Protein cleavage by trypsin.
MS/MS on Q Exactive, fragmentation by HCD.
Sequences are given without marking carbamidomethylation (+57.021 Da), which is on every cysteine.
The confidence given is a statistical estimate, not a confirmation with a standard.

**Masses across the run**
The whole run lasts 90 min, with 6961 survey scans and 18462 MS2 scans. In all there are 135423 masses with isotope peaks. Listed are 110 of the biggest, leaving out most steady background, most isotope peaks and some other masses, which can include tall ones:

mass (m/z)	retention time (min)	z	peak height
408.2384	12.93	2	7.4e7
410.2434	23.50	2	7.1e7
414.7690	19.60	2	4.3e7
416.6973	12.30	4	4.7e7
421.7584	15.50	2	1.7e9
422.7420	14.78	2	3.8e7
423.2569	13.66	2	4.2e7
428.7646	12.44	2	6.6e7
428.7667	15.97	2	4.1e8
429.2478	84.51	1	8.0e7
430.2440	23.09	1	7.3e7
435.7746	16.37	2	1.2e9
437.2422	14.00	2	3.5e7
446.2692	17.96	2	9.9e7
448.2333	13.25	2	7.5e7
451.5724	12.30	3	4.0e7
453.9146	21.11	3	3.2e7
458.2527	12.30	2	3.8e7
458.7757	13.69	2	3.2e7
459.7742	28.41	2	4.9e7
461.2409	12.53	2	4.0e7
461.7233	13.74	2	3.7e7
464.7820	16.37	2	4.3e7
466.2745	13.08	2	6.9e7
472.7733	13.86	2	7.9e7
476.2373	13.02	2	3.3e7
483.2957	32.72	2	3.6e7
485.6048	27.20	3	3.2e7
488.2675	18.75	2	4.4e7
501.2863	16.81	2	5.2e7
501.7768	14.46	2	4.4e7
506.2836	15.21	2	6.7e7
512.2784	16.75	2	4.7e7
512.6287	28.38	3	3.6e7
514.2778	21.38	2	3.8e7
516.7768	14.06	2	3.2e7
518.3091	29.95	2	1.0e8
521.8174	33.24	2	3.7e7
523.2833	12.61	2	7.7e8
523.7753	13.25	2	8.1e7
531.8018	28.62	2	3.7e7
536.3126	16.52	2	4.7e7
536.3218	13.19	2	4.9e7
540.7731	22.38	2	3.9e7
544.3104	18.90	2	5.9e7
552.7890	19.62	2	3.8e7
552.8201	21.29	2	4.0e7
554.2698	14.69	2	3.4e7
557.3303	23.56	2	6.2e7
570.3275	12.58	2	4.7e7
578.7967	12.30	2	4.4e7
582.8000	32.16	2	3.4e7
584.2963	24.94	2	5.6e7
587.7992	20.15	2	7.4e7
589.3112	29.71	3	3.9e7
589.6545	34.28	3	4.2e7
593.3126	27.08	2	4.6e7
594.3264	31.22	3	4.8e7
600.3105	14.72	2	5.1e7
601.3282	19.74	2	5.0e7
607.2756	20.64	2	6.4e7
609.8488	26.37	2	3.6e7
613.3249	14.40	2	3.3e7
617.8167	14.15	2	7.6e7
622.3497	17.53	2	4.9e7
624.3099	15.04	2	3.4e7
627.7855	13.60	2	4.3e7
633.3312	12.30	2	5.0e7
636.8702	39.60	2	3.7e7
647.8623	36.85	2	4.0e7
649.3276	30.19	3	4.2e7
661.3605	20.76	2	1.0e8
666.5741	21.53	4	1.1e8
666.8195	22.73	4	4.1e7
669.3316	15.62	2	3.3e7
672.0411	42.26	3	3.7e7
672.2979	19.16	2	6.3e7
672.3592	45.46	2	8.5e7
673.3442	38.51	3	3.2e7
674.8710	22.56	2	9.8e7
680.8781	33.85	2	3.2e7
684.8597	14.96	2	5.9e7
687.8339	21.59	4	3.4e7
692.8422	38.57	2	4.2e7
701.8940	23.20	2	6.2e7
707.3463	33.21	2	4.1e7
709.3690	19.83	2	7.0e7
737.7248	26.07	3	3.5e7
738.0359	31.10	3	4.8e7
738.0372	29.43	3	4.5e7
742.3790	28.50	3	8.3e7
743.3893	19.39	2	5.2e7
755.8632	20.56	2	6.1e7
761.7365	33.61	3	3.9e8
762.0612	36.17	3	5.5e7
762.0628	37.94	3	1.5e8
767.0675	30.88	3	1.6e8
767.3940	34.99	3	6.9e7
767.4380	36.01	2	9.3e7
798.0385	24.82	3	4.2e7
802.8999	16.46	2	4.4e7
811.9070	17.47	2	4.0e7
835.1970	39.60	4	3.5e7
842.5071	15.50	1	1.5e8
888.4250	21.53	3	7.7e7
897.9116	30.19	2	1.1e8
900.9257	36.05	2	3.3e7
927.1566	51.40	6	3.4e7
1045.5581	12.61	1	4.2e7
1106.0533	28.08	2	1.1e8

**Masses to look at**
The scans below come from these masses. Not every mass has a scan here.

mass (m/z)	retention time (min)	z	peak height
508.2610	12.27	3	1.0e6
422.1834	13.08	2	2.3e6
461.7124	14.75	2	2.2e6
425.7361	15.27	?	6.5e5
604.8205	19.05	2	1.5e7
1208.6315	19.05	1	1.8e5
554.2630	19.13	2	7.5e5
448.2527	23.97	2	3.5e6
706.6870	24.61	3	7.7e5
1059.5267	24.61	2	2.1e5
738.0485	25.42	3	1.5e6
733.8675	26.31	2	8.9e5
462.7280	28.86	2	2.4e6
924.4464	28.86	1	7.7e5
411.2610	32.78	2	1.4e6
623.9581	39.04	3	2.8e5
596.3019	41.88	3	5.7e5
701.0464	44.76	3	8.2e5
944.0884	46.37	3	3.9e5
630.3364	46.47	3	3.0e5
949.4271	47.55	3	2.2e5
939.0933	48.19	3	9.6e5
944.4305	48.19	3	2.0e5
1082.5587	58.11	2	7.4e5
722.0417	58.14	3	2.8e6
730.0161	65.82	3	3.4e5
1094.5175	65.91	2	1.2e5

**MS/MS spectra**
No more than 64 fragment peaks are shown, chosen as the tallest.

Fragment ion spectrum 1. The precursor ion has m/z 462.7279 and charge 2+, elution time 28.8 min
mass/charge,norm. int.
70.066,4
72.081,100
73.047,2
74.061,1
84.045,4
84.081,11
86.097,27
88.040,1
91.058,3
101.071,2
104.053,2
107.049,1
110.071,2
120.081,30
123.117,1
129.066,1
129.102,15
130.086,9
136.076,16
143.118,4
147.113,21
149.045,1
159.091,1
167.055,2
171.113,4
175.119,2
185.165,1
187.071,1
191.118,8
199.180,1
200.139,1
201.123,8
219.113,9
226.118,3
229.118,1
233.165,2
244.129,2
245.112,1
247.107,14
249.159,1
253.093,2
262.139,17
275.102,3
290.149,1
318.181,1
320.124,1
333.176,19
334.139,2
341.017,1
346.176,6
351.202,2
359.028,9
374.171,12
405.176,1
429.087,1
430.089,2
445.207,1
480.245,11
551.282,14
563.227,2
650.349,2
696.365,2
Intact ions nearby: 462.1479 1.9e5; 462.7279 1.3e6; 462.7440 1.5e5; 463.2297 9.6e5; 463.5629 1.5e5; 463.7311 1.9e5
Match: (-17.03)-QYVAFADK (confidence 0.99)
Explained peaks:
72.081 → imm(V)
84.045 → a1
84.081 → imm(K-NH3)
88.040 → imm(D)
101.071 → imm(Q)
120.081 → imm(F)
129.102 → y1-H2O
130.086 → y1-NH3
136.076 → imm(Y)
143.118 → internal-VA-CO
147.113 → y1
171.113 → internal-VA
187.071 → internal-AD
191.118 → internal-AF-CO
219.113 → internal-AF
244.129 → y2-H2O
245.112 → y2-NH3
247.107 → a2
262.139 → y2
275.102 → b2
290.149 → internal-AFA
318.181 → internal-VAF
333.176 → y3
334.139 → internal-FAD
346.176 → a3
374.171 → b3
405.176 → internal-AFAD
445.207 → b4
480.245 → y4
551.282 → y5
650.349 → y6

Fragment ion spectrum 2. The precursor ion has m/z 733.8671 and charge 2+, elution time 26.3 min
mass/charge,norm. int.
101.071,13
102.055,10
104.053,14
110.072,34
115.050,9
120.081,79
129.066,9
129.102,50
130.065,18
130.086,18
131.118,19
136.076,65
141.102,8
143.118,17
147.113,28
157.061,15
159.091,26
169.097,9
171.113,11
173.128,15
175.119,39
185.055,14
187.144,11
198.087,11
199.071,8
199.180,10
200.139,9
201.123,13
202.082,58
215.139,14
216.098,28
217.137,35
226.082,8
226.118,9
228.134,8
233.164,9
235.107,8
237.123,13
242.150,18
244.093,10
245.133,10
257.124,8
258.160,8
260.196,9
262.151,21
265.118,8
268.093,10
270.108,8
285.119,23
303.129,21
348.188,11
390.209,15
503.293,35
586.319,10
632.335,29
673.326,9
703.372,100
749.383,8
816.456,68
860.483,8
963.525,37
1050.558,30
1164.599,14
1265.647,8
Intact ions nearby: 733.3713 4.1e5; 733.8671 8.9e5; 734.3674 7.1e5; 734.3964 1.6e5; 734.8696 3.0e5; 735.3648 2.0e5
Match: SNTNSFIAELQSR (confidence 0.99)
Explained peaks:
101.071 → imm(Q)
102.055 → imm(E)
120.081 → imm(F)
175.119 → y1
185.055 → b2-NH3
198.087 → internal-NT-H2O
202.082 → b2
216.098 → internal-NT
235.107 → internal-SF
242.150 → internal-LQ
262.151 → y2
285.119 → b3-H2O
303.129 → b3
390.209 → y3
503.293 → y4
632.335 → y5
703.372 → y6
816.456 → y7
963.525 → y8
1050.558 → y9
1164.599 → y10
1265.647 → y11

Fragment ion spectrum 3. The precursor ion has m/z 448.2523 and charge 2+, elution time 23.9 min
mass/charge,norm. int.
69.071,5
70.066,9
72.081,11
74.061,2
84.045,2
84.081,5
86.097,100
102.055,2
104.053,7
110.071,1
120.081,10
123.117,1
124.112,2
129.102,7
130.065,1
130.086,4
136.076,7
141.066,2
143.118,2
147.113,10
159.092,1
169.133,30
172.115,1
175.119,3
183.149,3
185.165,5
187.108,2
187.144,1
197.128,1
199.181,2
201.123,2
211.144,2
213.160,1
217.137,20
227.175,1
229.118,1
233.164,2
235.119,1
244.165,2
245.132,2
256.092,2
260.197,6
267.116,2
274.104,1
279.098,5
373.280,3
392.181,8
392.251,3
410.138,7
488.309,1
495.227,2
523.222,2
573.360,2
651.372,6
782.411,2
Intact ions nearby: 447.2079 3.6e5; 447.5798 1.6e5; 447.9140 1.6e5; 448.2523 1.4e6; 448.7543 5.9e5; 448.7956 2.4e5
Match: IMYDLLK (confidence 0.50) / IMYDLIK (confidence 0.50)
Explained peaks for the leading candidate:
84.081 → imm(K-NH3)
86.097 → imm(L/I)
104.053 → imm(M)
129.102 → y1-H2O
130.086 → y1-NH3
136.076 → imm(Y)
147.113 → y1
199.181 → internal-LL-CO
201.123 → internal-DL-CO
217.137 → a2
227.175 → internal-LL
229.118 → internal-DL
245.132 → b2
260.197 → y2
279.098 → internal-YD
373.280 → y3
392.181 → internal-YDL
410.138 → internal-MYD
488.309 → y4
495.227 → a4
523.222 → b4
651.372 → y5
782.411 → y6

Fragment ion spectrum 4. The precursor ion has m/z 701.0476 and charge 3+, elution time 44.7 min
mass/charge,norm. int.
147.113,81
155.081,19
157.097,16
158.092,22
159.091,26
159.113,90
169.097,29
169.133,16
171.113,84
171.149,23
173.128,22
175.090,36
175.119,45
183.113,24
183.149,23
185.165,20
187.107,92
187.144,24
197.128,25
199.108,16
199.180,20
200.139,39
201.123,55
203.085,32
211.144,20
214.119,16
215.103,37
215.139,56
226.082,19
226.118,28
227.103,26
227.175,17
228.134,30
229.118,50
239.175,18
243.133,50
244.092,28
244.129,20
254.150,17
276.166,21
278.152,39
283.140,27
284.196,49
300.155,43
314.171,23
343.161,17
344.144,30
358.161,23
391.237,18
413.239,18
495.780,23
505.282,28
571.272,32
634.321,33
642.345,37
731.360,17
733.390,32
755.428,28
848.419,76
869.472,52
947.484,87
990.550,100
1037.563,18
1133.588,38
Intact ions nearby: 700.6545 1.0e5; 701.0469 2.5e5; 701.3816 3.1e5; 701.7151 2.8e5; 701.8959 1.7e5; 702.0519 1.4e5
Match: VAKDDILGGVSVVDVENLMK (confidence 0.50) / VAKDDLLGGVSVVDVENLMK (confidence 0.50)
Explained peaks for the leading candidate:
147.113 → y1
171.113 → b2
199.108 → b4-NH3 2+
214.119 → internal-GGV
226.118 → internal-GVS-H2O
228.134 → internal-LGG
244.129 → internal-GVS
278.152 → y2
284.196 → internal-ILG
314.171 → internal-VVD
343.161 → internal-VEN
344.144 → internal-DDI
391.237 → y3
413.239 → internal-VVDV
505.282 → y4
634.321 → y5
642.345 → b6
733.390 → y6
755.428 → b7
848.419 → y7
869.472 → b9
947.484 → y8
1037.563 → b11-H2O
1133.588 → y10

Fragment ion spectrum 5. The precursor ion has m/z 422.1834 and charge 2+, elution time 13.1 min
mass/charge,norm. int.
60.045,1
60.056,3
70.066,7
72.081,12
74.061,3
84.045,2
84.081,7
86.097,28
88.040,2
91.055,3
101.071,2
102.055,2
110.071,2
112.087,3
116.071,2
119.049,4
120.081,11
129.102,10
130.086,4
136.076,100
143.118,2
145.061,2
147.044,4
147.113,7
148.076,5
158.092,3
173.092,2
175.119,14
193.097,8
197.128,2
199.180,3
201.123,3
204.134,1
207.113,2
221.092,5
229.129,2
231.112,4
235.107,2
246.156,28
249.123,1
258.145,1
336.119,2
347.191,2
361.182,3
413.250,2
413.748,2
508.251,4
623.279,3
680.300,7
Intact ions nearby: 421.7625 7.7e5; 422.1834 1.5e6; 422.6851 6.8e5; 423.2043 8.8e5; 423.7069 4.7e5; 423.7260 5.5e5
Match: YGDFDAR (confidence 0.90)
Explained peaks:
88.040 → imm(D)
112.087 → imm(R-NH3)
120.081 → imm(F)
136.076 → imm(Y)
158.092 → y1-NH3
175.119 → y1
193.097 → a2
221.092 → b2
229.129 → y2-NH3
246.156 → y2
336.119 → b3
361.182 → y3
508.251 → y4
623.279 → y5
680.300 → y6

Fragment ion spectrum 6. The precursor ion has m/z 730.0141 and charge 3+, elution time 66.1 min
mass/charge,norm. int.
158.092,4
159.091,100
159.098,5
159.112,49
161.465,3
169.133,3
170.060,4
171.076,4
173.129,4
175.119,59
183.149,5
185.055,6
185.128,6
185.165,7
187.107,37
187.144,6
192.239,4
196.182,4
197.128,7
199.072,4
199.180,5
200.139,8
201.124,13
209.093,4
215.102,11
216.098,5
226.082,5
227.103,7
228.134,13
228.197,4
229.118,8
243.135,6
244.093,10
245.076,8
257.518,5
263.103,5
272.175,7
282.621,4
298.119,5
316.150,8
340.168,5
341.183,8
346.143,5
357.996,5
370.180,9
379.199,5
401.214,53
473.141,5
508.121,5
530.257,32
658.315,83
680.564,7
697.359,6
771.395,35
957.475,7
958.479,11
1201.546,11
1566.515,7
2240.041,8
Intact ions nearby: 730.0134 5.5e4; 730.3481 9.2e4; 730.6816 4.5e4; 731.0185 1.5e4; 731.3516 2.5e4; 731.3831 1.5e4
Match: SVENLMDVVDEWIQEPER (confidence 0.99)
Explained peaks:
158.092 → y1-NH3
159.091 → imm(W)
159.112 → a2
175.119 → y1
187.107 → b2
200.139 → internal-NL-CO
201.124 → internal-VE-CO
209.093 → internal-EP-H2O
215.102 → internal-DV
216.098 → internal-EN-CO
226.082 → internal-EN-H2O
227.103 → internal-EP
228.134 → internal-NL
229.118 → internal-VE
244.093 → internal-EN
245.076 → internal-DE
316.150 → b3
346.143 → internal-MDV
401.214 → y3
530.257 → y4
658.315 → y5
771.395 → y6
957.475 → y7
1201.546 → y9

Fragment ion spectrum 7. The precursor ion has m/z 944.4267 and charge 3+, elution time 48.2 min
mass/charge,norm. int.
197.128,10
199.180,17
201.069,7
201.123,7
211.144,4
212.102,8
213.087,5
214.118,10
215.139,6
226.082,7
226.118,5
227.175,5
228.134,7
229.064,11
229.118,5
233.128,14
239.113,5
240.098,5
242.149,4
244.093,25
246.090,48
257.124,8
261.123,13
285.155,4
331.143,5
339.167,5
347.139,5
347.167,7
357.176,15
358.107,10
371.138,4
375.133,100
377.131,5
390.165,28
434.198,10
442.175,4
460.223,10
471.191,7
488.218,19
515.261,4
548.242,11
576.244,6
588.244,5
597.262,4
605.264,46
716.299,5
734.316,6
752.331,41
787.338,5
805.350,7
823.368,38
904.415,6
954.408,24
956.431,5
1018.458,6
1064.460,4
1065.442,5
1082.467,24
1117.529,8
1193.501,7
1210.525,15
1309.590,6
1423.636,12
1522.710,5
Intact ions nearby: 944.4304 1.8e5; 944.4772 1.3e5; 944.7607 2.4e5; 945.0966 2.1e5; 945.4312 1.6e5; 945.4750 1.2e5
Match: MNEIPYEW(+15.99)GTAVNVQQMAFGNSGDR selected as M+1 (confidence 0.65) / MNEIP(+15.99)YEWGTAVNVQQMAFGNSGDR selected as M+1 (confidence 0.35)
Explained peaks for the leading candidate:
211.144 → internal-IP
214.118 → internal-VN
226.082 → internal-NE-H2O
228.134 → internal-VQ
229.064 → b2-NH3
233.128 → internal-PY-CO
244.093 → internal-NE
246.090 → b2
257.124 → internal-QQ
261.123 → internal-PY
285.155 → internal-AVN
331.143 → internal-QMA
339.167 → internal-NEI-H2O
347.139 → a3
347.167 → y3
357.176 → internal-NEI
358.107 → b3-NH3
375.133 → b3
390.165 → internal-PYE
434.198 → y4
460.223 → a4
471.191 → b4-NH3
488.218 → b4
548.242 → y5
605.264 → y6
734.316 → y7-H2O
752.331 → y7
805.350 → y8-H2O
823.368 → y8
954.408 → y9
1064.460 → y10-H2O
1065.442 → y10-NH3
1082.467 → y10
1193.501 → y11-NH3
1210.525 → y11
1309.590 → y12
1423.636 → y13
1522.710 → y14

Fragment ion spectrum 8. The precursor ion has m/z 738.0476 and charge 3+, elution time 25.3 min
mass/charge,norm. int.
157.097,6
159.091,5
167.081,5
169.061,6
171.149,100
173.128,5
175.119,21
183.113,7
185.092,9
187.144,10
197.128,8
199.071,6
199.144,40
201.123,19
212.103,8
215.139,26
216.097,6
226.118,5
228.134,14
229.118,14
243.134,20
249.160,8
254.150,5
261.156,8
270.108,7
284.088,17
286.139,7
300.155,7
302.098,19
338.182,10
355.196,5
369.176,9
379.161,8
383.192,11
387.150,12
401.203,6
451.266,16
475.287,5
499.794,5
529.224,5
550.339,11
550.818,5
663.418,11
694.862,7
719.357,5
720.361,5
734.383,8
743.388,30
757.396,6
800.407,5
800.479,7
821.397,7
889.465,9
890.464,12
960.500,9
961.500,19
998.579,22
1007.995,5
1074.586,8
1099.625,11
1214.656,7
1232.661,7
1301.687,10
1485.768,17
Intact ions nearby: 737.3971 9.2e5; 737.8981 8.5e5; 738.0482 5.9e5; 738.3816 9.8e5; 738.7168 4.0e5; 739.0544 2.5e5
Match: VVEGDLNPSSDTPTHLVLYR (confidence 0.99)
Explained peaks:
157.097 → internal-PS-CO
167.081 → internal-PS-H2O
171.149 → a2
175.119 → y1
185.092 → internal-PS
199.144 → b2
201.123 → internal-VE-CO
212.103 → internal-NP
228.134 → internal-LN
229.118 → internal-VE
284.088 → internal-EGD-H2O
286.139 → internal-VEG
300.155 → internal-TPT
302.098 → internal-EGD
338.182 → y2
387.150 → internal-PSSD
451.266 → y3
499.794 → y8 2+
550.339 → y4
663.418 → y5
694.862 → y12 2+
734.383 → y13-H2O 2+
743.388 → y13 2+
800.407 → y14 2+
800.479 → y6
998.579 → y8
1099.625 → y9
1214.656 → y10
1301.687 → y11
1485.768 → y13

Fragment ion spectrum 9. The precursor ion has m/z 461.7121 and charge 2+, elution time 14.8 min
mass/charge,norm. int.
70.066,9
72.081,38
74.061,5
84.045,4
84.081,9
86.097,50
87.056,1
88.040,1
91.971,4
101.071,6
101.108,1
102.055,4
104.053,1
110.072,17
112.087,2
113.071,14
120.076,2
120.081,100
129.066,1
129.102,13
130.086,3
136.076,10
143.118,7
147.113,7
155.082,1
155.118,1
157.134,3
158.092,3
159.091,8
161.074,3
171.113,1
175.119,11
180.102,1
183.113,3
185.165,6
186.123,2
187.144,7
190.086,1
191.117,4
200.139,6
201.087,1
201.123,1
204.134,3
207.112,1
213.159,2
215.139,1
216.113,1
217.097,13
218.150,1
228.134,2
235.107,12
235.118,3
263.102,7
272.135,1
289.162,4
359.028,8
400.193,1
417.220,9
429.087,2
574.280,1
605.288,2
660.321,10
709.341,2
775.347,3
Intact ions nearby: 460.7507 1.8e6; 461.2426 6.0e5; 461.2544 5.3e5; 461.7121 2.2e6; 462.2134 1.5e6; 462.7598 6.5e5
Match: FDGWQNR (confidence 0.95)
Explained peaks:
84.045 → imm(Q-NH3)
87.056 → imm(N)
88.040 → imm(D)
101.071 → imm(Q)
112.087 → imm(R-NH3)
120.081 → imm(F)
158.092 → y1-NH3
159.091 → imm(W)
175.119 → y1
235.107 → a2
263.102 → b2
272.135 → y2-NH3
289.162 → y2
400.193 → y3-NH3
417.220 → y3
660.321 → y5
775.347 → y6

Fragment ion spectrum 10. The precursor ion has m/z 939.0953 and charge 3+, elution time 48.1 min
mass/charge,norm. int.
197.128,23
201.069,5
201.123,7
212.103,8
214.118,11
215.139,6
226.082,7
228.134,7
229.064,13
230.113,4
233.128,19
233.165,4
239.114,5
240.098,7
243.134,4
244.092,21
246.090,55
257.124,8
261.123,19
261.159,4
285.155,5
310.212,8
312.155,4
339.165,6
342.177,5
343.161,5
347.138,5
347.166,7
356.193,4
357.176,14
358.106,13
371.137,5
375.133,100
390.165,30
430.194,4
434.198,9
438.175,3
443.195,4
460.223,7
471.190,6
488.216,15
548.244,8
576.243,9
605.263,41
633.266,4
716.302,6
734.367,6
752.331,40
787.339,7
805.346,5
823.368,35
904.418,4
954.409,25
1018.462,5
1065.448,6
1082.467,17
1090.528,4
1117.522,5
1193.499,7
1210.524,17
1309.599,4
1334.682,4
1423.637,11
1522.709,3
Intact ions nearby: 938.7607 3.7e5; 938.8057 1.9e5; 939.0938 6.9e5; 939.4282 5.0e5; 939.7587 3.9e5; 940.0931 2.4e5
Match: MNEIPYEWGTAVNVQQMAFGNSGDR selected as M+1 (confidence 0.99)
Explained peaks:
212.103 → internal-GTA-H2O
214.118 → internal-VN
215.139 → internal-EI-CO
226.082 → internal-NE-H2O
228.134 → internal-VQ
229.064 → b2-NH3
230.113 → internal-GTA
233.128 → internal-PY-CO
243.134 → internal-EI
244.092 → internal-NE
246.090 → b2
257.124 → internal-QQ
261.123 → internal-PY
285.155 → internal-AVN
339.165 → internal-NEI-H2O
342.177 → internal-NVQ
347.138 → a3
347.166 → y3
356.193 → internal-VQQ
357.176 → internal-NEI
358.106 → b3-NH3
375.133 → b3
390.165 → internal-PYE
434.198 → y4
460.223 → a4
471.190 → b4-NH3
488.216 → b4
548.244 → y5
576.243 → internal-PYEW
605.263 → y6
633.266 → internal-PYEWG
752.331 → y7
823.368 → y8
954.409 → y9
1065.448 → y10-NH3
1082.467 → y10
1193.499 → y11-NH3
1210.524 → y11
1309.599 → y12
1423.637 → y13
1522.709 → y14

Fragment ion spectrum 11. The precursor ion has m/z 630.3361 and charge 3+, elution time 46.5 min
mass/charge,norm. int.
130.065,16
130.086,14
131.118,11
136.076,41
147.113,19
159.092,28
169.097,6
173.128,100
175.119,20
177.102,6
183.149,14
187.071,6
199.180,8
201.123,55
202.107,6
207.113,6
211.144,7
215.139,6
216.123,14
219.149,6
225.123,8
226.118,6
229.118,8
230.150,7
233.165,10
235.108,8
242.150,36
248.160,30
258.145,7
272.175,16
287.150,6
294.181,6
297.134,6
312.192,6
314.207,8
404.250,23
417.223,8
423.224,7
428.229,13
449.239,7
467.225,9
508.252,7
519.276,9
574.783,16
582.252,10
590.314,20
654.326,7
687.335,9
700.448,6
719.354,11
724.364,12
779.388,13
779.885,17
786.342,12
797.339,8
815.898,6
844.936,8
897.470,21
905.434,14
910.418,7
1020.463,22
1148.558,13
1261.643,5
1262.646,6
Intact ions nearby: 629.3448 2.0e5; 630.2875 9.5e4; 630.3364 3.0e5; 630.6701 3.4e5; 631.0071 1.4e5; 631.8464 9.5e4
Match: SLIQWIKDWEADGVTK (confidence 0.90)
Explained peaks:
130.086 → y1-NH3
147.113 → y1
159.092 → imm(W)
173.128 → a2
187.071 → internal-AD
201.123 → b2
230.150 → y2-H2O
242.150 → internal-IQ
248.160 → y2
258.145 → internal-GVT
287.150 → y6-NH3 2+
314.207 → b3
404.250 → y4
428.229 → internal-IQW
519.276 → y5
574.783 → y10 2+
590.314 → y6
719.354 → y7
724.364 → y12 2+
779.388 → y13-H2O 2+
779.885 → y13-NH3 2+
844.936 → y14 2+
905.434 → y8
1020.463 → y9
1148.558 → y10
1261.643 → y11
1262.646 → y11 isotope

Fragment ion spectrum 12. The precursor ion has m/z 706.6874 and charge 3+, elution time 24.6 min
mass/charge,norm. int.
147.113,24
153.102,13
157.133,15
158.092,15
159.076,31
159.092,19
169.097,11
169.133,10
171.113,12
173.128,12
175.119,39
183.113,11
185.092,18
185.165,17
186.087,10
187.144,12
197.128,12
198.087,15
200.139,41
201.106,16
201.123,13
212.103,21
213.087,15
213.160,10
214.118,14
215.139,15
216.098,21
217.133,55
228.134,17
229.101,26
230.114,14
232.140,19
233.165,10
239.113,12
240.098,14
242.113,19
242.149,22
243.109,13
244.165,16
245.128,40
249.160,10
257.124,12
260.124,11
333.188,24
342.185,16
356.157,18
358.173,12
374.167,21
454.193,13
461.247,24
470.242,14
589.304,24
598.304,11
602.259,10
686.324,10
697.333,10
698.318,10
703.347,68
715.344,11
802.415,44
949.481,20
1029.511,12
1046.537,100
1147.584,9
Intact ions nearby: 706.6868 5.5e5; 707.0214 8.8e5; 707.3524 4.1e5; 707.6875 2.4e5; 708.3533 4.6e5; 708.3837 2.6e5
Match: TGTNPMLQQTPFVNQQTGR (confidence 0.99)
Explained peaks:
158.092 → y1-NH3
159.076 → b2
175.119 → y1
198.087 → internal-TN-H2O
201.106 → internal-PM-CO
212.103 → internal-NP
214.118 → internal-VN
216.098 → internal-TN
217.133 → internal-PF-CO
229.101 → internal-PM
230.114 → internal-QT
232.140 → y2
242.113 → b3-H2O
242.149 → internal-LQ
243.109 → internal-NQ
245.128 → internal-PF
257.124 → internal-QQ
260.124 → b3
333.188 → y3
342.185 → internal-PML
356.157 → b4-H2O
358.173 → internal-QQT
374.167 → b4
454.193 → b5-NH3
461.247 → y4
470.242 → internal-PMLQ
589.304 → y5
598.304 → internal-PMLQQ
602.259 → b6
686.324 → y6-NH3
697.333 → b7-H2O
698.318 → b7-NH3
703.347 → y6
715.344 → b7
802.415 → y7
949.481 → y8
1029.511 → y9-NH3
1046.537 → y9
1147.584 → y10

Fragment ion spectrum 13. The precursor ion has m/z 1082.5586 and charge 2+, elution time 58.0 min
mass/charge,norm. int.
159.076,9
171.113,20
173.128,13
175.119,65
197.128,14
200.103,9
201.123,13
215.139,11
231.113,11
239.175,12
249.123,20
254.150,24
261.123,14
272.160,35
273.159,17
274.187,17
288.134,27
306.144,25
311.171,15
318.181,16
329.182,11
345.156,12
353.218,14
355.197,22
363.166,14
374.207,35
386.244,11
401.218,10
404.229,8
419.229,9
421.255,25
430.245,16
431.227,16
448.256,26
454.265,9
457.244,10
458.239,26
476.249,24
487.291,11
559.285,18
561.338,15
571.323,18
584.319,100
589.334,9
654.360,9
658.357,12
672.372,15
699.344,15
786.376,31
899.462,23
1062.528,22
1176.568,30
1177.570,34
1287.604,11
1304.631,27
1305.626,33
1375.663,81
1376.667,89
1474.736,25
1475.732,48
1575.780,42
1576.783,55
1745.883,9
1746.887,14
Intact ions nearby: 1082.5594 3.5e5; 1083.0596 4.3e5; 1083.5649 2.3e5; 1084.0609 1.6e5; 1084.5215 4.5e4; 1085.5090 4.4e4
Match: LGFTGLTVAQNYLSDYFVR (confidence 0.99)
Explained peaks:
159.076 → internal-TG
171.113 → b2
173.128 → internal-TV-CO
175.119 → y1
197.128 → internal-LT-H2O
200.103 → internal-AQ
201.123 → internal-TV
215.139 → internal-LT
231.113 → internal-FT-H2O
249.123 → internal-FT
254.150 → internal-TGL-H2O
272.160 → internal-TGL
274.187 → y2
288.134 → internal-GFT-H2O
306.144 → internal-GFT
318.181 → b3
363.166 → internal-GFTG
401.218 → b4-H2O
404.229 → y3-NH3
419.229 → b4
421.255 → y3
448.256 → a5
458.239 → b5-H2O
476.249 → b5
561.338 → a6
571.323 → b6-H2O
584.319 → y4
589.334 → b6
672.372 → b7-H2O
699.344 → y5
786.376 → y6
899.462 → y7
1062.528 → y8
1176.568 → y9
1177.570 → y9 isotope
1287.604 → y10-NH3
1304.631 → y10
1305.626 → y10 isotope
1375.663 → y11
1376.667 → y11 isotope
1474.736 → y12
1575.780 → y13
1576.783 → y13 isotope
1745.883 → y15
1746.887 → y15 isotope

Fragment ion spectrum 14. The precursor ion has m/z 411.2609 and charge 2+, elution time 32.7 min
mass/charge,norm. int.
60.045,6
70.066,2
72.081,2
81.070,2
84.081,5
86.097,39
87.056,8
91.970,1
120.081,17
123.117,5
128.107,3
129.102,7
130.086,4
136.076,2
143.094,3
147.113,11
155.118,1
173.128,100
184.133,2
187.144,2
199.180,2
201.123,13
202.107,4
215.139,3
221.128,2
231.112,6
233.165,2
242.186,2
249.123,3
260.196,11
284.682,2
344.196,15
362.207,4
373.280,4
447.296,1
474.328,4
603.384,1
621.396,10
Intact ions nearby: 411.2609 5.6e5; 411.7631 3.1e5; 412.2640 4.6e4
Match: ISFTILK (confidence 0.45) / ISFTLLK (confidence 0.45) / another sequence or form (confidence 0.10)
Explained peaks for the leading candidate:
60.045 → imm(S)
84.081 → imm(K-NH3)
86.097 → imm(L/I)
120.081 → imm(F)
129.102 → y1-H2O
130.086 → y1-NH3
147.113 → y1
173.128 → a2
187.144 → internal-TI-CO
201.123 → b2
215.139 → internal-TI
221.128 → internal-FT-CO
231.112 → internal-FT-H2O
242.186 → y2-H2O
249.123 → internal-FT
260.196 → y2
344.196 → internal-FTI-H2O
362.207 → internal-FTI
373.280 → y3
474.328 → y4
603.384 → y5-H2O
621.396 → y5

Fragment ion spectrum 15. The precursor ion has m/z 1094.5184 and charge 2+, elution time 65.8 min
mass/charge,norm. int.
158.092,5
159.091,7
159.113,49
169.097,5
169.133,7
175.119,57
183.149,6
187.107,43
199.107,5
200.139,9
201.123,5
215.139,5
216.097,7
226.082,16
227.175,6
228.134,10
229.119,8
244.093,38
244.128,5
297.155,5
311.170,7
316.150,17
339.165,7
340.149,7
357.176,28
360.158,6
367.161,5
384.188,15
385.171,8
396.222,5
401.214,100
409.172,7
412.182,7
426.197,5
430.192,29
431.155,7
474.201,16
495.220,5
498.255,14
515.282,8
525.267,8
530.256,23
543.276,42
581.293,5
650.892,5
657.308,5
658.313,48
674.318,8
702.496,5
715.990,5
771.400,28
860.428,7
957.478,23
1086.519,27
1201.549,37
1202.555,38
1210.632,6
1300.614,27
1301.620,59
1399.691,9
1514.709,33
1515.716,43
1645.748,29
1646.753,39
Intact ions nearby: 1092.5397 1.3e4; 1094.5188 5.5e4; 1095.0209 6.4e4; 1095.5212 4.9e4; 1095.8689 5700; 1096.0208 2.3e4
The same neutral mass as scan 6, in a different charge state and at about the same time. Shared peaks include that scan's b3, y1, y3, y4, y5, y6, y7 and y9.
Match: SVENLMDVVDEWIQEPER (confidence 0.99)
Explained peaks:
158.092 → y1-NH3
159.091 → imm(W)
159.113 → a2
169.097 → b2-H2O
175.119 → y1
187.107 → b2
200.139 → internal-NL-CO
201.123 → internal-VE-CO
216.097 → internal-EN-CO
226.082 → internal-EN-H2O
228.134 → internal-NL
229.119 → internal-VE
244.093 → internal-EN
316.150 → b3
339.165 → internal-ENL-H2O
357.176 → internal-ENL
360.158 → internal-LMD
384.188 → y3-NH3
401.214 → y3
412.182 → b4-H2O
430.192 → b4
431.155 → internal-DEW
474.201 → internal-NLMD
515.282 → a5
525.267 → b5-H2O
530.256 → y4
543.276 → b5
658.313 → y5
674.318 → b6
771.400 → y6
957.478 → y7
1086.519 → y8
1201.549 → y9
1202.555 → y9 isotope
1300.614 → y10
1399.691 → y11
1514.709 → y12
1515.716 → y12 isotope
1645.748 → y13
1646.753 → y13 isotope

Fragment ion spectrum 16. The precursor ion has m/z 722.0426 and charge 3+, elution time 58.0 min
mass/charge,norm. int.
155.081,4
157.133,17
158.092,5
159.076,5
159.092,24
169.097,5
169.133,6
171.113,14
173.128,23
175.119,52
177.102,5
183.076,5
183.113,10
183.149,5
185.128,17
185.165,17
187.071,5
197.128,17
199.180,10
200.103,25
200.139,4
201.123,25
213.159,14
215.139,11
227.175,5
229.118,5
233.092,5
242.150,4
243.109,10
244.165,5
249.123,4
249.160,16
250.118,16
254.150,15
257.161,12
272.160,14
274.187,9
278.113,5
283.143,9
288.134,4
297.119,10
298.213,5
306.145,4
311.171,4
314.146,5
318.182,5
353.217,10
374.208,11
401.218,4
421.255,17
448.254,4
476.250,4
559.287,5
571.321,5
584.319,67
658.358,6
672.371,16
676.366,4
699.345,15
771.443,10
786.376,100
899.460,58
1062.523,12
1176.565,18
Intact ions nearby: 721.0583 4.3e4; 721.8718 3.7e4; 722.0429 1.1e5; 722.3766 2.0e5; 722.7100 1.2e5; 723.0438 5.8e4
Same neutral mass as scan 13, at another charge and at about the same time. Shared peaks include scan 13's y2, y3, y4, y5, y6, y7, y8 and y9.
Match: LGFTGLTVAQNYLSDYFVR (confidence 0.99)
Explained peaks:
158.092 → y1-NH3
159.076 → internal-TG
171.113 → b2
173.128 → internal-TV-CO
175.119 → y1
183.113 → internal-TV-H2O
197.128 → internal-LT-H2O
200.103 → internal-AQ
201.123 → internal-TV
215.139 → internal-LT
243.109 → internal-QN
249.123 → internal-FT
250.118 → internal-NY-CO
254.150 → internal-TGL-H2O
257.161 → y2-NH3
272.160 → internal-TGL
274.187 → y2
278.113 → internal-NY
288.134 → internal-GFT-H2O
306.145 → internal-GFT
314.146 → internal-AQN
318.182 → b3
401.218 → b4-H2O
421.255 → y3
448.254 → a5
476.250 → b5
571.321 → b6-H2O
584.319 → y4
672.371 → b7-H2O
699.345 → y5
771.443 → b8-H2O
786.376 → y6
899.460 → y7
1062.523 → y8
1176.565 → y9

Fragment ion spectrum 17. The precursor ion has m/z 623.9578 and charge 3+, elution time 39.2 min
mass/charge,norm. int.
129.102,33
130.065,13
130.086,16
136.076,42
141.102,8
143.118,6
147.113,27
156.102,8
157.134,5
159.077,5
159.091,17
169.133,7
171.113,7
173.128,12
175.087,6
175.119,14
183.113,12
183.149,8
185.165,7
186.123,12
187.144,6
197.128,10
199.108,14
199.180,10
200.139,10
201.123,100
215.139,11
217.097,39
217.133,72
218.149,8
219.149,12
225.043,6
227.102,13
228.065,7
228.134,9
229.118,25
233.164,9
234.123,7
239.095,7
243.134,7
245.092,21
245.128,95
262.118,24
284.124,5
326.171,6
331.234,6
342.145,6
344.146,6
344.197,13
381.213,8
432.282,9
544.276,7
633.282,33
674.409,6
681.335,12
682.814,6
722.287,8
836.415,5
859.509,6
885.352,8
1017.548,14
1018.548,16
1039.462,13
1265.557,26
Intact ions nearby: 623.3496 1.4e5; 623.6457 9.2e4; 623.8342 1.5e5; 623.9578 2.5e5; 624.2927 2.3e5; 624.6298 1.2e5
Match: unassigned

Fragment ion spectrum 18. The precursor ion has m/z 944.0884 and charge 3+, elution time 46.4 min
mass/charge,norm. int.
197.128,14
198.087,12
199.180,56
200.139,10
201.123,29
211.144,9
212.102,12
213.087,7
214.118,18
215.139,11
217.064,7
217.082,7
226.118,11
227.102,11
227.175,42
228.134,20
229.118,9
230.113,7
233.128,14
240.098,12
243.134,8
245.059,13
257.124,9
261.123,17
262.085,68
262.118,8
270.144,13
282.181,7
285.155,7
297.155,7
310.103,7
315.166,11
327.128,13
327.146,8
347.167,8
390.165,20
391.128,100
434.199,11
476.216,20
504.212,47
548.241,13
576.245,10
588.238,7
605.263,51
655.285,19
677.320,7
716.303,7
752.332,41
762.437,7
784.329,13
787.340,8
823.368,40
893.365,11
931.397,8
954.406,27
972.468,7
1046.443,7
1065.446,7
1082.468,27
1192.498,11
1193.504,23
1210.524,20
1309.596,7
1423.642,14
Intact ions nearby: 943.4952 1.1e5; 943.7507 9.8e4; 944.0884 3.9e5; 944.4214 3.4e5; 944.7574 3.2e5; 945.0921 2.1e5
Match: M(+15.99)NEIPYEWGTAVNVQQMAFGNSGDR (confidence 0.99)
Explained peaks:
198.087 → b2-CH4SO
200.139 → internal-VQ-CO
211.144 → internal-IP
212.102 → internal-GTA-H2O
214.118 → internal-VN
215.139 → internal-EI-CO
228.134 → internal-VQ
230.113 → internal-GTA
233.128 → internal-PY-CO
243.134 → internal-EI
245.059 → b2-NH3
257.124 → internal-QQ
261.123 → internal-PY
262.085 → b2
285.155 → internal-AVN
327.128 → b3-CH4SO
347.167 → y3
390.165 → internal-PYE
391.128 → b3
434.199 → y4
476.216 → a4
504.212 → b4
548.241 → y5
576.245 → internal-PYEW
588.238 → y6-NH3
605.263 → y6
752.332 → y7
823.368 → y8
893.365 → b7
954.406 → y9
1065.446 → y10-NH3
1082.468 → y10
1193.504 → y11-NH3
1210.524 → y11
1309.596 → y12
1423.642 → y13

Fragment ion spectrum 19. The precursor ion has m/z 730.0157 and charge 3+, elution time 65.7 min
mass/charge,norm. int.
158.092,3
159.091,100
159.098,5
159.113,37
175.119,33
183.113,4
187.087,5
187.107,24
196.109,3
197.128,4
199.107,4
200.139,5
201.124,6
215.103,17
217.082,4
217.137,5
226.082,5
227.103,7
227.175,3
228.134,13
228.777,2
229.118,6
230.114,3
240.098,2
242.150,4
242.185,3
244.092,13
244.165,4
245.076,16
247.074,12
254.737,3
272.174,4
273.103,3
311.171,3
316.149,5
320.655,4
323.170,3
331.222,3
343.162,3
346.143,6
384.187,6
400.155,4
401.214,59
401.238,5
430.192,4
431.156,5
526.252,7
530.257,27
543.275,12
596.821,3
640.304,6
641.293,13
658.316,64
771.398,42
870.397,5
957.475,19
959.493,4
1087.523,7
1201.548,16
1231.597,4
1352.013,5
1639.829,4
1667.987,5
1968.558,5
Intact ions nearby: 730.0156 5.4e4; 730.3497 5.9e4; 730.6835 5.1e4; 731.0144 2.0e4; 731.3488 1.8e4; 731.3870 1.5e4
Same neutral mass as scan 15, at another charge and at about the same time. The peaks in common include scan 15's b5, y1, y3, y4, y5, y6, y7 and y9.
Match: SVENLMDVVDEWIQEPER (confidence 0.99)
Explained peaks:
158.092 → y1-NH3
159.091 → imm(W)
159.113 → a2
175.119 → y1
187.107 → b2
199.107 → internal-EP-CO
200.139 → internal-NL-CO
201.124 → internal-VE-CO
215.103 → internal-DV
217.082 → internal-DE-CO
226.082 → internal-EN-H2O
227.103 → internal-EP
228.134 → internal-NL
229.118 → internal-VE
242.150 → internal-IQ
244.092 → internal-EN
245.076 → internal-DE
247.074 → internal-MD
316.149 → b3
320.655 → y5-H2O 2+
343.162 → internal-VEN
346.143 → internal-MDV
384.187 → y3-NH3
401.214 → y3
430.192 → b4
431.156 → internal-DEW
526.252 → b5-NH3
530.257 → y4
543.275 → b5
640.304 → y5-H2O
641.293 → y5-NH3
658.316 → y5
771.398 → y6
870.397 → b8-H2O
957.475 → y7
1201.548 → y9

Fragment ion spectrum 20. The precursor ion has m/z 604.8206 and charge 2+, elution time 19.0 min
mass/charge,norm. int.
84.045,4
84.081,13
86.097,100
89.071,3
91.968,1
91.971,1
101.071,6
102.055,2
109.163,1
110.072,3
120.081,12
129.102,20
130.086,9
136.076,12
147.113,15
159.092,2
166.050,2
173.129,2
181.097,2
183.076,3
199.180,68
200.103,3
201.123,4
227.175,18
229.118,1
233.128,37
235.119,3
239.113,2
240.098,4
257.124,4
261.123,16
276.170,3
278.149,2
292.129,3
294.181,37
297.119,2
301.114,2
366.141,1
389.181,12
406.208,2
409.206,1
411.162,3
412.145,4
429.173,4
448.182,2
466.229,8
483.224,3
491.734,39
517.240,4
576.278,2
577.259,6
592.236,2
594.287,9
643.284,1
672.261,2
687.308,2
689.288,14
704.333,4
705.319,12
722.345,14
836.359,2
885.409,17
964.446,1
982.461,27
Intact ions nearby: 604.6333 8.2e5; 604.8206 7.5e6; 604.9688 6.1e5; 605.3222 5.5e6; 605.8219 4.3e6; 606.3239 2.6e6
Match: ILPYQQGDFK (confidence 0.99)
Explained peaks:
84.045 → imm(Q-NH3)
84.081 → imm(K-NH3)
86.097 → imm(L/I)
101.071 → imm(Q)
120.081 → imm(F)
129.102 → y1-H2O
130.086 → y1-NH3
136.076 → imm(Y)
147.113 → y1
199.180 → a2
227.175 → b2
233.128 → internal-PY-CO
257.124 → internal-QQ
261.123 → internal-PY
276.170 → y2-H2O
292.129 → internal-YQ
294.181 → y2
301.114 → internal-QGD
389.181 → internal-PYQ
409.206 → y3
429.173 → internal-QQGD
448.182 → internal-QGDF
466.229 → y4
483.224 → y8-NH3 2+
491.734 → y8 2+
517.240 → internal-PYQQ
576.278 → y5-H2O
577.259 → y5-NH3
594.287 → y5
689.288 → internal-PYQQGD
704.333 → y6-H2O
705.319 → y6-NH3
722.345 → y6
885.409 → y7
964.446 → y8-H2O
982.461 → y8

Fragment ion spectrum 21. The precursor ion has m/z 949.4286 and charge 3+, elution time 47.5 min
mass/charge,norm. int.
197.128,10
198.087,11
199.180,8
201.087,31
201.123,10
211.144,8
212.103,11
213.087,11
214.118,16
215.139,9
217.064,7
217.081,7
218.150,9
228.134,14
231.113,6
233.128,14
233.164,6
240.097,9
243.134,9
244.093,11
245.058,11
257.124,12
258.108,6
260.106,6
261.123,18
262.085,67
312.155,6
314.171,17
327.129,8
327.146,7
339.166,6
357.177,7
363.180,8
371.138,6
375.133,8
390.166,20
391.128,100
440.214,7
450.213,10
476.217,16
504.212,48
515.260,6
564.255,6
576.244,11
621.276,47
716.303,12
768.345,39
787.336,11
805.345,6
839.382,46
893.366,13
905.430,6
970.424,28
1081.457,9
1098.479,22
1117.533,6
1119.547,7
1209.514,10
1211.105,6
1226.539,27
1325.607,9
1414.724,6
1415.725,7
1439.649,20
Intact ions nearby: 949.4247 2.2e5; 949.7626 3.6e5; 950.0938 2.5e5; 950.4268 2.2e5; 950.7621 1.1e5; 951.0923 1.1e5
Compared with scan 18, the neutral mass is about 16.02 Da heavier. Recurring here: that scan's b2, b3, b4 and b7. Shifted by that mass: scan 18's y9 to 970.424, y10 to 1098.479, y11 to 1226.539, y12 to 1325.607, y13 to 1439.649.
Match: M(+15.99)NEIPYEWGTAVNVQQM(+15.99)AFGNSGDR (confidence 0.90)
Explained peaks:
198.087 → b2-CH4SO
245.058 → b2-NH3
262.085 → b2
327.129 → b3-CH4SO
339.166 → internal-NEI-H2O
357.177 → internal-NEI
390.166 → internal-PYE
391.128 → b3
440.214 → b4-CH4SO
476.217 → a4
504.212 → b4
576.244 → internal-PYEW
805.345 → y8-H2O
893.366 → b7
970.424 → y9
1081.457 → y10-NH3
1098.479 → y10
1209.514 → y11-NH3
1226.539 → y11
1325.607 → y12
1439.649 → y13

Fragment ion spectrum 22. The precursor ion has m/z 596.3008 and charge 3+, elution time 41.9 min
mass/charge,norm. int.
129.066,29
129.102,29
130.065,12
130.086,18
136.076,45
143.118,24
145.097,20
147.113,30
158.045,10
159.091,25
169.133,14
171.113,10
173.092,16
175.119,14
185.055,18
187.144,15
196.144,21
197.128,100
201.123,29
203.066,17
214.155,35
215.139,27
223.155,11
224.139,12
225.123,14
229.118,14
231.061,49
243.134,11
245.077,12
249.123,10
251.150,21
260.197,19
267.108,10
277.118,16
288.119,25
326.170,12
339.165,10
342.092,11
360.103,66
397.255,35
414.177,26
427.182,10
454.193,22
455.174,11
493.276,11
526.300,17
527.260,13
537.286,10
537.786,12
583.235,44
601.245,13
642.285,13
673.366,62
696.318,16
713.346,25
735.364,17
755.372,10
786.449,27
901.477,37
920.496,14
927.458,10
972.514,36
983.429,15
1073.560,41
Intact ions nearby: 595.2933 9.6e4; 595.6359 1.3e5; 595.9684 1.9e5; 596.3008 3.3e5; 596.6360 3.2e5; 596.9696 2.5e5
Match: TLWSGKIDLGDFGSYK (confidence 0.20) / GLEELGFEVVSTGGTYK selected as M+1 (confidence 0.20) / another sequence or form (confidence 0.60)
Explained peaks for the leading candidate:
129.102 → y1-H2O
130.086 → y1-NH3
136.076 → imm(Y)
147.113 → y1
159.091 → imm(W)
187.144 → a2
197.128 → b2-H2O
215.139 → b2
527.260 → b5-H2O
673.366 → b6
786.449 → b7
901.477 → b8

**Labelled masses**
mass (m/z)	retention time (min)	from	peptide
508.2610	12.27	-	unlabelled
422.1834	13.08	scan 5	YGDFDAR
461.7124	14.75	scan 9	FDGWQNR
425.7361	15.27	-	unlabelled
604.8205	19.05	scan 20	ILPYQQGDFK
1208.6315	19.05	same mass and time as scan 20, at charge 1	ILPYQQGDFK
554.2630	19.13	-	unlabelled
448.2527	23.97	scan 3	IMYDLLK (I or L uncertain)
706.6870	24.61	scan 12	TGTNPMLQQTPFVNQQTGR
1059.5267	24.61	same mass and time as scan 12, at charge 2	TGTNPMLQQTPFVNQQTGR
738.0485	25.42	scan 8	VVEGDLNPSSDTPTHLVLYR
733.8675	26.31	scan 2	SNTNSFIAELQSR
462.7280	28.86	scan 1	(-17.03)-QYVAFADK
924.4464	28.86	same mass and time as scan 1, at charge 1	(-17.03)-QYVAFADK
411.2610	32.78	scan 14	ISFTILK (I or L uncertain)
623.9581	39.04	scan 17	unlabelled
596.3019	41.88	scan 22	TLWSGKIDLGDFGSYK (only a guess)
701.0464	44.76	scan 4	VAKDDILGGVSVVDVENLMK (I or L uncertain)
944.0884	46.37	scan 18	M(+15.99)NEIPYEWGTAVNVQQMAFGNSGDR
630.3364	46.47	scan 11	SLIQWIKDWEADGVTK
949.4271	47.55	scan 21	M(+15.99)NEIPYEWGTAVNVQQM(+15.99)AFGNSGDR
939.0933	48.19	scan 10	MNEIPYEWGTAVNVQQMAFGNSGDR selected as M+1
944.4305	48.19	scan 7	MNEIPYEW(+15.99)GTAVNVQQMAFGNSGDR selected as M+1 (site uncertain)
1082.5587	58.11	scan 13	LGFTGLTVAQNYLSDYFVR
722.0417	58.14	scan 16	LGFTGLTVAQNYLSDYFVR
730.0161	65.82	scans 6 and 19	SVENLMDVVDEWIQEPER
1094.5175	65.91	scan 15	SVENLMDVVDEWIQEPER